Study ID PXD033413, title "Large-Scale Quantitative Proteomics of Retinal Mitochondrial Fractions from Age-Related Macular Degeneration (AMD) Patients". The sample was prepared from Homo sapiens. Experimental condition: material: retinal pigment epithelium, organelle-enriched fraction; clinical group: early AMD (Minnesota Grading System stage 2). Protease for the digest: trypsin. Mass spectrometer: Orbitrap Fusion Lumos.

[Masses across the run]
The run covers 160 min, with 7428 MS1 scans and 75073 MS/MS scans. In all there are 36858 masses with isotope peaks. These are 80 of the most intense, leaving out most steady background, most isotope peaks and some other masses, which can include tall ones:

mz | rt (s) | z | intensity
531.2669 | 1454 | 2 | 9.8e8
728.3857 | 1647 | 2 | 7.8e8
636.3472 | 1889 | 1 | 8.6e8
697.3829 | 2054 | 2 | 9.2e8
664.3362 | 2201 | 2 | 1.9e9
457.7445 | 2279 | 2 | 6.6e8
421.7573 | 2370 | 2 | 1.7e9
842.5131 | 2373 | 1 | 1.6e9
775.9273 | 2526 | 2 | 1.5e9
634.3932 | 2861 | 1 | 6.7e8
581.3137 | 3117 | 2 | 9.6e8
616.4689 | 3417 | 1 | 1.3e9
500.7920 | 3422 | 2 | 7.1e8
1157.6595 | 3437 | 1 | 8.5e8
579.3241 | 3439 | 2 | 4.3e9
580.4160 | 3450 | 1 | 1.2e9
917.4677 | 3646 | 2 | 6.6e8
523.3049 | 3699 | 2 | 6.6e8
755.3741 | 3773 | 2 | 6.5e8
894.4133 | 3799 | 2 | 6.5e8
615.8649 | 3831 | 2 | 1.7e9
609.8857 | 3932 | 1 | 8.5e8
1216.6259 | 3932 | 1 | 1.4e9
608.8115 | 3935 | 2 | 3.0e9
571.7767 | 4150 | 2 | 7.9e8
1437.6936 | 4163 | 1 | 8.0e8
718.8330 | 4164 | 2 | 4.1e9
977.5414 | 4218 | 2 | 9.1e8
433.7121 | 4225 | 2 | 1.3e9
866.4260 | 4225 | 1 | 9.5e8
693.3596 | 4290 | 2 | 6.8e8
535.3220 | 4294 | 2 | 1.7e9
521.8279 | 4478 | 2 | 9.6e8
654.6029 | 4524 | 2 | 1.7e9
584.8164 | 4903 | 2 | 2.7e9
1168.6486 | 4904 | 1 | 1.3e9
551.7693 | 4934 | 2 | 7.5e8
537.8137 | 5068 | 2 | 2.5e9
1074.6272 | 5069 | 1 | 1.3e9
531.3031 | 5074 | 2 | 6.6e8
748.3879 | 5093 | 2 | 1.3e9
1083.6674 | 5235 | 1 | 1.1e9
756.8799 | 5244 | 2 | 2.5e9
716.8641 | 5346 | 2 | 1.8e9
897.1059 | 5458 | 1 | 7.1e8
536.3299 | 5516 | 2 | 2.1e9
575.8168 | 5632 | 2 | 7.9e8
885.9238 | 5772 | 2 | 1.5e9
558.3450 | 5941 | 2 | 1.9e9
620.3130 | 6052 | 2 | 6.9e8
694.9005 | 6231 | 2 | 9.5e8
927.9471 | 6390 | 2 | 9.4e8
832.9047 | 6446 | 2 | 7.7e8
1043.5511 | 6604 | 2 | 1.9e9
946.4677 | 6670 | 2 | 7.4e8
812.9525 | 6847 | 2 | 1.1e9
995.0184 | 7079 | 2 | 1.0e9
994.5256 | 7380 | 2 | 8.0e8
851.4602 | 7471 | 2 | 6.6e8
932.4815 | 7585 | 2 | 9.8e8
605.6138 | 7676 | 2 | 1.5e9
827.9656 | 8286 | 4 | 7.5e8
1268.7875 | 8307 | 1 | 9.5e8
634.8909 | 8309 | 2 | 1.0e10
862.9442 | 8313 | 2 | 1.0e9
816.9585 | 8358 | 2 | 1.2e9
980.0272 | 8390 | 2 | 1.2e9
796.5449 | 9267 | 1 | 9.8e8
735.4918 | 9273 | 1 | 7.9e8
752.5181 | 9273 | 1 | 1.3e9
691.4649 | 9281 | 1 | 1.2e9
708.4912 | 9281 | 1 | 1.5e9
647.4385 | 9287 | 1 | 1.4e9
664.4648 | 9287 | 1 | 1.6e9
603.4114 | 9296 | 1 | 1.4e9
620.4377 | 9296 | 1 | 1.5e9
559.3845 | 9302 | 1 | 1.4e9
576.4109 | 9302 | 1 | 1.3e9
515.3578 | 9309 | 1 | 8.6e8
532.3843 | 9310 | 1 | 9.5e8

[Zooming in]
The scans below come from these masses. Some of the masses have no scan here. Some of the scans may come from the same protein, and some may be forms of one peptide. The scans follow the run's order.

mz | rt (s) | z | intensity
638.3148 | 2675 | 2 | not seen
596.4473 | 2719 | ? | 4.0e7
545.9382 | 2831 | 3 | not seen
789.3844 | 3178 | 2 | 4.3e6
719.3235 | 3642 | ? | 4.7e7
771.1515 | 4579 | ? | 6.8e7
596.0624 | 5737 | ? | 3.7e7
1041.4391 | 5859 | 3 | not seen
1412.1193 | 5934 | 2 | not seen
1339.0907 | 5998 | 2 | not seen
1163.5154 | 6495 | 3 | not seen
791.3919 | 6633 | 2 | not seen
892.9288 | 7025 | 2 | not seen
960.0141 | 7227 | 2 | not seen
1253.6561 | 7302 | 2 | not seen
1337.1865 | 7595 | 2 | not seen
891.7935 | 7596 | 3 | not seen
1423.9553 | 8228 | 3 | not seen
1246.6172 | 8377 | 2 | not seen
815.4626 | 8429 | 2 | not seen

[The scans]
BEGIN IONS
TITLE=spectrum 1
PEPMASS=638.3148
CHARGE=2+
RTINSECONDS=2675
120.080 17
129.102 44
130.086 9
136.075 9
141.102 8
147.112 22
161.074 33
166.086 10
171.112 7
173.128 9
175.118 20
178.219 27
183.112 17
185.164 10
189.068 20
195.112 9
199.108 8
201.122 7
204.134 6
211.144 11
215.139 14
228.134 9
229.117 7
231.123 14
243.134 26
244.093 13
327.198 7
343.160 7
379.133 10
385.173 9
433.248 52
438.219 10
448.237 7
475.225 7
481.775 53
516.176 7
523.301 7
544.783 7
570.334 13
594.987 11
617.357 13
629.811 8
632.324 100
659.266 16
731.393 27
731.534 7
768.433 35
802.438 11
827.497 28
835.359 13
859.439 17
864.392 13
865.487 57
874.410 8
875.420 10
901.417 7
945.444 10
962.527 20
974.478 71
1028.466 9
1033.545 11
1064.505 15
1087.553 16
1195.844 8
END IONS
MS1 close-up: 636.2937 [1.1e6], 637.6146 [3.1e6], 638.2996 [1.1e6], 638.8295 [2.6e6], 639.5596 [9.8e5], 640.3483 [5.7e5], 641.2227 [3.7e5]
Assignments: 147.112 y1+ +K; 448.237 y4+ +EAT; 632.324 y6+ +PS; 731.393 y7+ +V; 802.438 y8+ +A; 859.439 y9+ +G; 974.478 y10+ +N(deam); 1087.553 y11+ +L; 189.068 b2+ +GM; 1028.466 b11+; 129.102 y1-H2O+; 130.086 y1-NH3+; 161.074 a2+; 629.811 parent-NH3++; 228.134 internal-GAV; 244.093 internal-N(deam)GA; 343.160 internal-N(deam)GAV; 385.173 internal-PSEA
Candidate sequences:
1) GMLN(deam)GAVPSEATK [99%]

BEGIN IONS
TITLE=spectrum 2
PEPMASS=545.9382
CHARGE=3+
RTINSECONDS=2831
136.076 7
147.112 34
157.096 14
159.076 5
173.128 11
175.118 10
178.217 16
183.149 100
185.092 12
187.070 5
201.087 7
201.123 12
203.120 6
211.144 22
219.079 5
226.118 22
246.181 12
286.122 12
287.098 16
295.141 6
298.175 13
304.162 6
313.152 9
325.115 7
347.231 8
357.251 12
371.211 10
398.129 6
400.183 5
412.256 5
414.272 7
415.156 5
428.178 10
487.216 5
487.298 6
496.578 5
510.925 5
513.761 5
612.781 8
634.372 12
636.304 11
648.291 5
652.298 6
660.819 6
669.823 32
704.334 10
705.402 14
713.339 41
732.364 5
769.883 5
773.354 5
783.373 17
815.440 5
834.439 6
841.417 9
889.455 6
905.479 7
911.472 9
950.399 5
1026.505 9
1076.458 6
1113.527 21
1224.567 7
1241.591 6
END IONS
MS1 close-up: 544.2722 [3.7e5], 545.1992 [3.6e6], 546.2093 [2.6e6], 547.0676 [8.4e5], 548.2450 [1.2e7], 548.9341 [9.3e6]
Assignments: 147.112 y1+ +K; 246.181 y2+ +V; 347.231 y3+ +T; 636.304 y5+ +C(cam)E; 783.373 y6+ +F; 911.472 y7+ +K; 1026.505 y8+ +D; 1113.527 y9+ +S; 1241.591 y10+ +Q; 669.823 y11++ +P; 713.339 y12++ +S; 769.883 y13++ +I; 211.144 b2+ +PI; 298.175 b3+ +S; 1224.567 y10-NH3+; 612.781 y10-NH3++; 660.819 y11-H2O++; 704.334 y12-H2O++; 183.149 a2+; 157.096 internal-SP-CO; 173.128 internal-IS-CO; 185.092 internal-SP; 201.123 internal-IS; 226.118 internal-PQ; 295.141 internal-SPQ-H2O; 313.152 internal-SPQ; 400.183 internal-SPQS; 428.178 internal-PQSD
Candidate sequences:
1) PISPQSDKFC(cam)ETVK [99%]

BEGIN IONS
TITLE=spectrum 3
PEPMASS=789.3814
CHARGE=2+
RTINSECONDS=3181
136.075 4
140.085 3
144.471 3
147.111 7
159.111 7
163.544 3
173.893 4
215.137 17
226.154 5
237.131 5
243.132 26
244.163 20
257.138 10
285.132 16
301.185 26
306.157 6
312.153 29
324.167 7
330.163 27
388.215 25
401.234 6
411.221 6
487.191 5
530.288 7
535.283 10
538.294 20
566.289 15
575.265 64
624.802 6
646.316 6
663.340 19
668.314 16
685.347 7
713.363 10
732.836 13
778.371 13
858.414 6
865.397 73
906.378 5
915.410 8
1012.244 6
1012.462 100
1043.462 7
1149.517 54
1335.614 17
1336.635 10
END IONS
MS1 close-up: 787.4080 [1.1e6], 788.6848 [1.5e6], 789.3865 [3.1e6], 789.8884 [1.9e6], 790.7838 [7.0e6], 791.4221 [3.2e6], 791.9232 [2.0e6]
Assignments: 147.111 y1+ +K; 244.163 y2+ +P; 301.185 y3+ +G; 388.215 y4+ +S; 535.283 y5+ +F; 663.340 y6+ +Q; 778.371 y7+ +D; 865.397 y8+ +S; 1012.462 y9+ +F; 1149.517 y10+ +H; 575.265 y10++; 624.802 y11++ +V; 1335.614 y12+ +S; 668.314 y12++; 732.836 y13++ +E; 243.132 b2+ +IE; 330.163 b3+ +S; 566.289 b5+ +VH; 713.363 b6+ +F; 915.410 b8+ +SD; 1043.462 b9+ +Q; 226.154 y2-H2O+; 646.316 y6-NH3+; 312.153 b3-H2O+; 411.221 b4-H2O+; 215.137 a2+; 538.294 a5+; 237.131 internal-VH; 257.138 internal-HF-CO; 285.132 internal-HF; 487.191 internal-HFSD
Candidate sequences:
1) IESVHFSDQFSGPK [99%]

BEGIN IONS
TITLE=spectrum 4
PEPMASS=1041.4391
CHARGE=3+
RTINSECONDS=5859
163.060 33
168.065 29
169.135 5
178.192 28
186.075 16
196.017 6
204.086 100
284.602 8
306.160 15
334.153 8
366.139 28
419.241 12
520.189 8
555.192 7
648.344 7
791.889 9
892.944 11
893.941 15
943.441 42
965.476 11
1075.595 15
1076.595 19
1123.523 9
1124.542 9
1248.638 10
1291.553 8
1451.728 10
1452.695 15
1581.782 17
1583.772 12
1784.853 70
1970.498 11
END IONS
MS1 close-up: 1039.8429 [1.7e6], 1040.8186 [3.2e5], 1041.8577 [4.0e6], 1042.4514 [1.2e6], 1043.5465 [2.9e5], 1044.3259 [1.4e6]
Assignments: none made
Candidate sequences: no peptide assigned

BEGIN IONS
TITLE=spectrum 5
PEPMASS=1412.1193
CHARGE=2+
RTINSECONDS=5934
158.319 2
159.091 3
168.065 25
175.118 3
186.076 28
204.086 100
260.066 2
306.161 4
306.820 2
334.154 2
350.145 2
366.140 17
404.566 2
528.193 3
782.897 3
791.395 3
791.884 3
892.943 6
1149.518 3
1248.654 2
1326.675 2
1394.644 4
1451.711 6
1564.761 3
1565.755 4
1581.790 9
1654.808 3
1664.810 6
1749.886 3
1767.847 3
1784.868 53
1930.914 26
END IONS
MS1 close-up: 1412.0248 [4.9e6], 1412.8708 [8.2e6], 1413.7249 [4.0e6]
Assignments: none made
Candidate sequences: no peptide assigned

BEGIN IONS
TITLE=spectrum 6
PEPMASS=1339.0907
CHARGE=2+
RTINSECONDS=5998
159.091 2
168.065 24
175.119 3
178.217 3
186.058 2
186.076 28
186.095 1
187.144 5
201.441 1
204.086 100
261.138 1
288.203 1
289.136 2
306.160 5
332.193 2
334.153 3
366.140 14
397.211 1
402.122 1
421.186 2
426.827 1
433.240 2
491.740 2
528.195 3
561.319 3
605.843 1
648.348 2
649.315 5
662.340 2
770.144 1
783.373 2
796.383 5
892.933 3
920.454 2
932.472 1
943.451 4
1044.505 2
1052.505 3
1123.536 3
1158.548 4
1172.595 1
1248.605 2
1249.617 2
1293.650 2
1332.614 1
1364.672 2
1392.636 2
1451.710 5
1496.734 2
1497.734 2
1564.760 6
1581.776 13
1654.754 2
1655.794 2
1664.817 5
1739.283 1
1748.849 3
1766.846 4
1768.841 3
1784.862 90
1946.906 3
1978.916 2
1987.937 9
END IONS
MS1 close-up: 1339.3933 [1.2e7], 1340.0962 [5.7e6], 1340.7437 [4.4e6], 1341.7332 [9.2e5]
Assignments: 175.119 y1+ +R; 288.203 y2+ +L; 561.319 y4+ +SW; 648.348 y5+ +S; 920.454 y8+ +ASN; 334.153 b2+ +WF; 421.186 b3+ +S; 662.340 b6+ +AGL; 306.160 a2+; 168.065 ox HexNAc-2H2O; 186.076 ox HexNAc-H2O; 204.086 ox HexNAc; 366.140 ox HexHexNAc; 528.195 ox Hex2HexNAc; 892.933 Y1++; 1581.776 Y0+; 1784.862 Y1+; 1987.937 Y2+; 159.091 imm. W
Candidate sequences:
1) WFSAGLASN(HexNAc3Hex3)SSWLR [90%]

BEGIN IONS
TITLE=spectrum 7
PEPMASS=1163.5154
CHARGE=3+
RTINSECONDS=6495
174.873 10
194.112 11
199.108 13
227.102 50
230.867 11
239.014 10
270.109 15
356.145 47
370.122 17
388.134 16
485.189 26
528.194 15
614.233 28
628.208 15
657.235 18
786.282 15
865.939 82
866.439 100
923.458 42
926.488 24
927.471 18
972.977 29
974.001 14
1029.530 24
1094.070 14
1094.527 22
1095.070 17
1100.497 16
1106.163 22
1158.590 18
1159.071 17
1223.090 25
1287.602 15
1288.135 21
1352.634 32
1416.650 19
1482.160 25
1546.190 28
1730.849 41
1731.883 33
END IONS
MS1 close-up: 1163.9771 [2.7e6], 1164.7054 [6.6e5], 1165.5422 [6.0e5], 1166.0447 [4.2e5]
Assignments: 1730.849 y14+; 865.939 y14++; 923.458 y15++ +D; 972.977 y16++ +V; 1029.530 y17++ +L; 1094.070 y18++ +E; 1158.590 y19++ +E; 1223.090 y20++ +E; 1287.602 y21++ +E; 1416.650 y23++ +EE; 1106.163 y27+++; 270.109 b3+ +GDP; 528.194 b5+ +EE; 657.235 b6+ +E; 786.282 b7+ +E; 356.145 internal-PEE; 370.122 internal-EEE-H2O; 388.134 internal-EEE; 485.189 internal-PEEE; 614.233 internal-PEEEE; 866.439 y14++ M+1
Candidate sequences:
1) GDPEEEEEEEEELVDPLTTVREQC(cam)EQLEK [90%]

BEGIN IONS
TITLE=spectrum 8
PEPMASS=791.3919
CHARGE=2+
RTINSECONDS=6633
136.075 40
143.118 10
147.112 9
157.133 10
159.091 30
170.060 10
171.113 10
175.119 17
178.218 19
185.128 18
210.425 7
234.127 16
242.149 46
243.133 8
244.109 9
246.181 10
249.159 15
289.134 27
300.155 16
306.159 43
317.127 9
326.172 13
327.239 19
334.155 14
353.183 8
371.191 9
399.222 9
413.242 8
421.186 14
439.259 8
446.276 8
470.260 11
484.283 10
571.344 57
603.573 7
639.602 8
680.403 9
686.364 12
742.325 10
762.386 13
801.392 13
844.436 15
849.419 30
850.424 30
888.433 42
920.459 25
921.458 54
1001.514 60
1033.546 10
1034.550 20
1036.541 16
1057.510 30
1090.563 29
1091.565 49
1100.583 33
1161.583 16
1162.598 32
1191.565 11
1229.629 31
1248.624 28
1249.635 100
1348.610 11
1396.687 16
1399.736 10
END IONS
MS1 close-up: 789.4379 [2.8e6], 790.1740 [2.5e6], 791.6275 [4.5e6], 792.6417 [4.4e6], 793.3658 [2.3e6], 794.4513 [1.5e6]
Assignments: 175.119 y1+ +R; 762.386 y6+; 849.419 y7+ +S; 920.459 y8+ +A; 1033.546 y9+ +L; 1090.563 y10+ +G; 1161.583 y11+ +A; 1248.624 y12+ +S; 334.155 b2+ +WF; 421.186 b3+ +S; 306.159 a2+; 242.149 internal-AGL; 159.091 imm. W; 850.424 y7+ M+1
Candidate sequences:
1) WFSAGLASNSSWLR [99%]

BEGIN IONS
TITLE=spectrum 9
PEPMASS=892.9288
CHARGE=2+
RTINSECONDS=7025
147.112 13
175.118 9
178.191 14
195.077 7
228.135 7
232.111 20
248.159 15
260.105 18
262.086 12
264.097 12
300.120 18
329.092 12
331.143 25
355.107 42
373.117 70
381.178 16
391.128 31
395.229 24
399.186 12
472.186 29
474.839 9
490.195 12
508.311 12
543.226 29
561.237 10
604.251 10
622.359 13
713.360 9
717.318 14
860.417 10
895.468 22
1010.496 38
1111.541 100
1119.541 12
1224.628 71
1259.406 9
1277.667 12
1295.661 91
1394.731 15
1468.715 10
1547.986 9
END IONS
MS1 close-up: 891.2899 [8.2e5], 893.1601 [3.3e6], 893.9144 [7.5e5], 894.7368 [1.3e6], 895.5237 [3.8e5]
Assignments: 147.112 y1+ +K; 248.159 y2+ +T; 395.229 y3+ +F; 508.311 y4+ +L; 622.359 y5+ +N; 895.468 y7+ +C(cam)L; 1010.496 y8+ +D; 1111.541 y9+ +T; 1224.628 y10+ +L; 1295.661 y11+ +A; 1394.731 y12+ +V; 391.128 b3+ +ETC(cam); 490.195 b4+ +V; 561.237 b5+ +A; 1277.667 y11-H2O+; 373.117 b3-H2O+; 472.186 b4-H2O+; 543.226 b5-H2O+; 228.135 internal-LN; 232.111 internal-C(cam)V-CO; 260.105 internal-C(cam)V; 262.086 internal-TC(cam); 331.143 internal-C(cam)VA
Candidate sequences:
1) ETC(cam)VALTDC(cam)LNLFTK [99%]

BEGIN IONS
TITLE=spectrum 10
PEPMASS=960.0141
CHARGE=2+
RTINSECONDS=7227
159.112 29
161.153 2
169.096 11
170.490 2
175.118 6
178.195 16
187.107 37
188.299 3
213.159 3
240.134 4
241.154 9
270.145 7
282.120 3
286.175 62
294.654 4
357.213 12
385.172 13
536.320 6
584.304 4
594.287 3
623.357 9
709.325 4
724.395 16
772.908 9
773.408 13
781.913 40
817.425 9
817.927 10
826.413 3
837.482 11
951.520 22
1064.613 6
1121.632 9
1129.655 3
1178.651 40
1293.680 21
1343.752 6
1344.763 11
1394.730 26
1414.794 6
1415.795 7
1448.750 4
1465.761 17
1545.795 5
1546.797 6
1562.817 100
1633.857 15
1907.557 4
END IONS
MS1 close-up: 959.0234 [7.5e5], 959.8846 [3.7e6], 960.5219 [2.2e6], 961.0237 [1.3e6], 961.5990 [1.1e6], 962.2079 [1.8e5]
Assignments: 175.118 y1+ +R; 536.320 y4+ +TFL; 623.357 y5+ +S; 724.395 y6+ +T; 837.482 y7+ +L; 951.520 y8+ +N; 1064.613 y9+ +L; 1121.632 y10+ +G; 1178.651 y11+ +G; 1293.680 y12+ +D; 1394.730 y13+ +T; 1465.761 y14+ +A; 1562.817 y15+ +P; 781.913 y15++; 1633.857 y16+ +A; 817.425 y16++; 187.107 b2+ +SV; 286.175 b3+ +V; 357.213 b4+ +A; 1448.750 y14-NH3+; 1545.795 y15-NH3+; 772.908 y15-H2O++; 773.408 y15-NH3++; 169.096 b2-H2O+; 159.112 a2+; 240.134 internal-APA; 270.145 internal-PAT; 385.172 internal-PATD; 817.927 y16++ M+1; 1546.797 y15-NH3+ M+1
Candidate sequences:
1) SVVAPATDGGLNLTSTFLR [99%]

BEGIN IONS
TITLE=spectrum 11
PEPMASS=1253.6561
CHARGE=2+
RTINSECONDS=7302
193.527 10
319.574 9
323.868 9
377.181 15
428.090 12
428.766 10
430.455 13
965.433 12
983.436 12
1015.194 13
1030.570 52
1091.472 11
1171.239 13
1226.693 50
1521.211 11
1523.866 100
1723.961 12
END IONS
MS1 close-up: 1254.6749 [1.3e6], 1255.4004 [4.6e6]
Assignments: 1030.570 y9+; 1226.693 y11+ +PV; 1523.866 y14+ +PSL; 1723.961 y16+ +SL; 377.181 b3+ +TFQ; 983.436 b8+; 965.433 b8-H2O+
Candidate sequences:
1) TFQYQDSLPSLPVPSLEESLKK [60%]

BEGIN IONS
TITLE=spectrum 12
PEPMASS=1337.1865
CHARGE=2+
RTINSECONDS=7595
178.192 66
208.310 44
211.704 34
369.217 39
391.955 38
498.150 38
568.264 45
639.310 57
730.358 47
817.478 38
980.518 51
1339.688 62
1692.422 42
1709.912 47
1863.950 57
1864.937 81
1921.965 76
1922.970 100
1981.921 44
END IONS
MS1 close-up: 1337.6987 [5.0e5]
Assignments: 980.518 y8+; 1339.688 y11+ +PYV; 1709.912 y15+; 1921.965 y17+ +PD; 639.310 b6+; 1922.970 y17+ M+1
Candidate sequences:
1) SGAYLFLPDGNAKPYVYTTPPFVR [60%]

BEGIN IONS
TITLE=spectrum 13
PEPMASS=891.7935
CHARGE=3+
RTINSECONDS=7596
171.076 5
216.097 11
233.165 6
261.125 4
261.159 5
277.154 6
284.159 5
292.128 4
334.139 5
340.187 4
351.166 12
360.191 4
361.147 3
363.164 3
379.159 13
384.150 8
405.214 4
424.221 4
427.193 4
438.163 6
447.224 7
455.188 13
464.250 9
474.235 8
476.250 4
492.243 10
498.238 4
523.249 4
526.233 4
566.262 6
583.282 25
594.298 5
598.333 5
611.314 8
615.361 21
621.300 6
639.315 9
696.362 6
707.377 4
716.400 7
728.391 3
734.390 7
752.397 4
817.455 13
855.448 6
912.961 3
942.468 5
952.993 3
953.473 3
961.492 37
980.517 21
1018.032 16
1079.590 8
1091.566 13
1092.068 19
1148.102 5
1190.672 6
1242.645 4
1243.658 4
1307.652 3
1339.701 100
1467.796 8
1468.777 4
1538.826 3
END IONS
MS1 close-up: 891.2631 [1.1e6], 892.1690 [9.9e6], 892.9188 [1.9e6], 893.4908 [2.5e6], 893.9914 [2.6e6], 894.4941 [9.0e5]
Assignments: 615.361 y5+; 716.400 y6+ +T; 817.455 y7+ +T; 980.517 y8+ +Y; 1079.590 y9+ +V; 1242.645 y10+ +Y; 1339.701 y11+ +P; 1467.796 y12+ +K; 1538.826 y13+ +A; 855.448 y15++ +GN; 912.961 y16++ +D; 961.492 y17++ +P; 1018.032 y18++ +L; 1091.566 y19++ +F; 1148.102 y20++ +L; 216.097 b3+ +SGA; 379.159 b4+ +Y; 492.243 b5+ +L; 639.315 b6+ +F; 752.397 b7+ +L; 598.333 y5-NH3+; 361.147 b4-H2O+; 474.235 b5-H2O+; 621.300 b6-H2O+; 351.166 a4+; 464.250 a5+; 611.314 a6+; 233.165 internal-LF-CO; 261.159 internal-LF; 277.154 internal-YL; 292.128 internal-GAY; 360.191 internal-PYV; 384.150 internal-PDGN; 405.214 internal-GAYL; 424.221 internal-YLF; 455.188 internal-PDGNA; 523.249 internal-PYVY; 583.282 internal-PDGNAK; 1092.068 y19++ M+1; 1243.658 y10+ M+1
Candidate sequences:
1) SGAYLFLPDGNAKPYVYTTPPFVR [99%]

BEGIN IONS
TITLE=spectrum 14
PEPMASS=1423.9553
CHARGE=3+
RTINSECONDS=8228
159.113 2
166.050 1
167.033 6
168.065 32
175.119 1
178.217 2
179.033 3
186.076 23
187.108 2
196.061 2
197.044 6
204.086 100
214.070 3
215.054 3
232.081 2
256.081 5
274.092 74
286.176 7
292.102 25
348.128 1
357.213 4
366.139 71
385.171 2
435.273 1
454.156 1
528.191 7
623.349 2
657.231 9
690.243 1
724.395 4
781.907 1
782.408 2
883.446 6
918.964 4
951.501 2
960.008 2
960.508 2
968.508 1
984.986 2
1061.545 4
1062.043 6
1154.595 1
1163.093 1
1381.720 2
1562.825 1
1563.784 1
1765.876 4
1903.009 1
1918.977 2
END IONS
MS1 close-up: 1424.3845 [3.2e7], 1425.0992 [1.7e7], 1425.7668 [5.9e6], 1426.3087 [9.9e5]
Assignments: 175.119 y1+ +R; 435.273 y3+ +FL; 623.349 y5+ +ST; 724.395 y6+ +T; 1562.825 y15+; 781.907 y15++; 187.108 b2+ +SV; 286.176 b3+ +V; 357.213 b4+ +A; 968.508 b11+; 159.113 a2+; 168.065 ox HexNAc-2H2O; 186.076 ox HexNAc-H2O; 204.086 ox HexNAc; 274.092 ox NeuAc-H2O; 292.102 ox NeuAc; 366.139 ox HexHexNAc; 528.191 ox Hex2HexNAc; 657.231 ox HexHexNAcNeuAc; 960.008 Y0++; 1061.545 Y1++; 1163.093 Y2++; 385.171 internal-PATD; 782.408 y15++ M+1; 960.508 Y0++ M+1; 1062.043 Y1++ M+1
Candidate sequences:
1) SVVAPATDGGLNLTSTFLR with an N-glycan of about 2351 Da, composition not settled [90%]

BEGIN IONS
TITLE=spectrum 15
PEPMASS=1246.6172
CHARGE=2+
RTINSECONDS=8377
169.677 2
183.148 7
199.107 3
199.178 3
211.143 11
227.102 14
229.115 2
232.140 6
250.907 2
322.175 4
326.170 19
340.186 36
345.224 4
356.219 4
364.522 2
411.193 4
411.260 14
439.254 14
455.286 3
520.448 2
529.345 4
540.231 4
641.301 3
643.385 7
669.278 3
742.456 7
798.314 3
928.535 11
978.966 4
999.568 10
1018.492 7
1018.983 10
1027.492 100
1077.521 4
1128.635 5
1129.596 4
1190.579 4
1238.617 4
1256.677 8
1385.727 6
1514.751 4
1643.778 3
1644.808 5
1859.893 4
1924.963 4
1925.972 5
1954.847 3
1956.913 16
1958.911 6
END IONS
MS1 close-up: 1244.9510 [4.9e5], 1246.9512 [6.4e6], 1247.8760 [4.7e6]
Assignments: 232.140 y2+ +GR; 345.224 y3+ +L; 529.345 y5+ +AL; 643.385 y6+ +N; 742.456 y7+ +V; 928.535 y8+ +W; 999.568 y9+ +A; 1256.677 y11+ +QE; 1385.727 y12+ +E; 1514.751 y13+ +E; 1643.778 y14+ +E; 1859.893 y16+ +SE; 1956.913 y17+ +P; 978.966 y17++; 1027.492 y18++ +P; 211.143 b2+ +LP; 340.186 b3+ +E; 439.254 b4+ +V; 1018.492 y18-H2O++; 1018.983 y18-NH3++; 322.175 b3-H2O+; 183.148 a2+; 411.260 a4+; 199.107 internal-PE-CO; 227.102 internal-PE; 326.170 internal-PEV; 540.231 internal-PPSEE
Candidate sequences:
1) LPEVPPSEEEEQEAWVNALLGR [99%]

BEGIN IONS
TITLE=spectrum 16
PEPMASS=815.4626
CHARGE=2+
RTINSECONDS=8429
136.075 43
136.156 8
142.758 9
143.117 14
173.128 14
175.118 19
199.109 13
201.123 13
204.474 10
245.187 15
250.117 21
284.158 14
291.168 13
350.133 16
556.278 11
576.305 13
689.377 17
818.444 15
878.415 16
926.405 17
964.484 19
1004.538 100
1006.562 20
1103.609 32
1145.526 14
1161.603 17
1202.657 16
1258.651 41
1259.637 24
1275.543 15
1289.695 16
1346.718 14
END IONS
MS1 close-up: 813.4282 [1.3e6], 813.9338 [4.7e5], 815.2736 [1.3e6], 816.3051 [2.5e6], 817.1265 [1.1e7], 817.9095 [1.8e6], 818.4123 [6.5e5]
Assignments: 175.118 y1+ +R; 1004.538 y8+; 1103.609 y9+ +V; 1202.657 y10+ +V; 1289.695 y11+ +S; 1346.718 y12+ +G; 143.117 a2+; 136.075 imm. Y
Candidate sequences:
1) LGLGSVVPVEYLLDR [90%]

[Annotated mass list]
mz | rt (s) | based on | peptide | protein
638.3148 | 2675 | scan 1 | GMLN(deam)GAVPSEATK | a variant or close relative of SLC6A9
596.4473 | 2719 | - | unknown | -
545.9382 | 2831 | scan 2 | PISPQSDKFC(cam)ETVK | LRAT
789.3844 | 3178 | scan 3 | IESVHFSDQFSGPK | CCDC47
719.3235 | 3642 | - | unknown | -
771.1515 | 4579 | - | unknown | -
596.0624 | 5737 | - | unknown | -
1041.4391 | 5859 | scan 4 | unknown | -
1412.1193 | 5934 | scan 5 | unknown | -
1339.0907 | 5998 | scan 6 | WFSAGLASN(HexNAc3Hex3)SSWLR | PTGDS
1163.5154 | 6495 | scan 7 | GDPEEEEEEEEELVDPLTTVREQC(cam)EQLEK | UQCRH (or a close relative)
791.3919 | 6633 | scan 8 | WFSAGLASNSSWLR | PTGDS
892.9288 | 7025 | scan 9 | ETC(cam)VALTDC(cam)LNLFTK | OSBPL1A
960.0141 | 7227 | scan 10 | SVVAPATDGGLNLTSTFLR | PTGDS
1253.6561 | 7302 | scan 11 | TFQYQDSLPSLPVPSLEESLKK (uncertain) | CROT, if the peptide is right
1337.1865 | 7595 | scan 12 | SGAYLFLPDGNAKPYVYTTPPFVR (uncertain) | MAN2A1, if the peptide is right
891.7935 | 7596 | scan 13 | SGAYLFLPDGNAKPYVYTTPPFVR | MAN2A1
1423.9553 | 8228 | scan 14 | SVVAPATDGGLNLTSTFLR with an N-glycan of about 2351 Da, composition not settled | PTGDS
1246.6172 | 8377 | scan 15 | LPEVPPSEEEEQEAWVNALLGR | TEX2
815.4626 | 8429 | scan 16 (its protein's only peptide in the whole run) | LGLGSVVPVEYLLDR | KDM3B (rests on one peptide)

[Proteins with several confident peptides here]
- Scans 6, 8, 10 and 14: 2 peptides of Prostaglandin-H2 D-isomerase (PTGDS, P41222). These scans cover residues 43-56 and 67-85 of its 190 residues.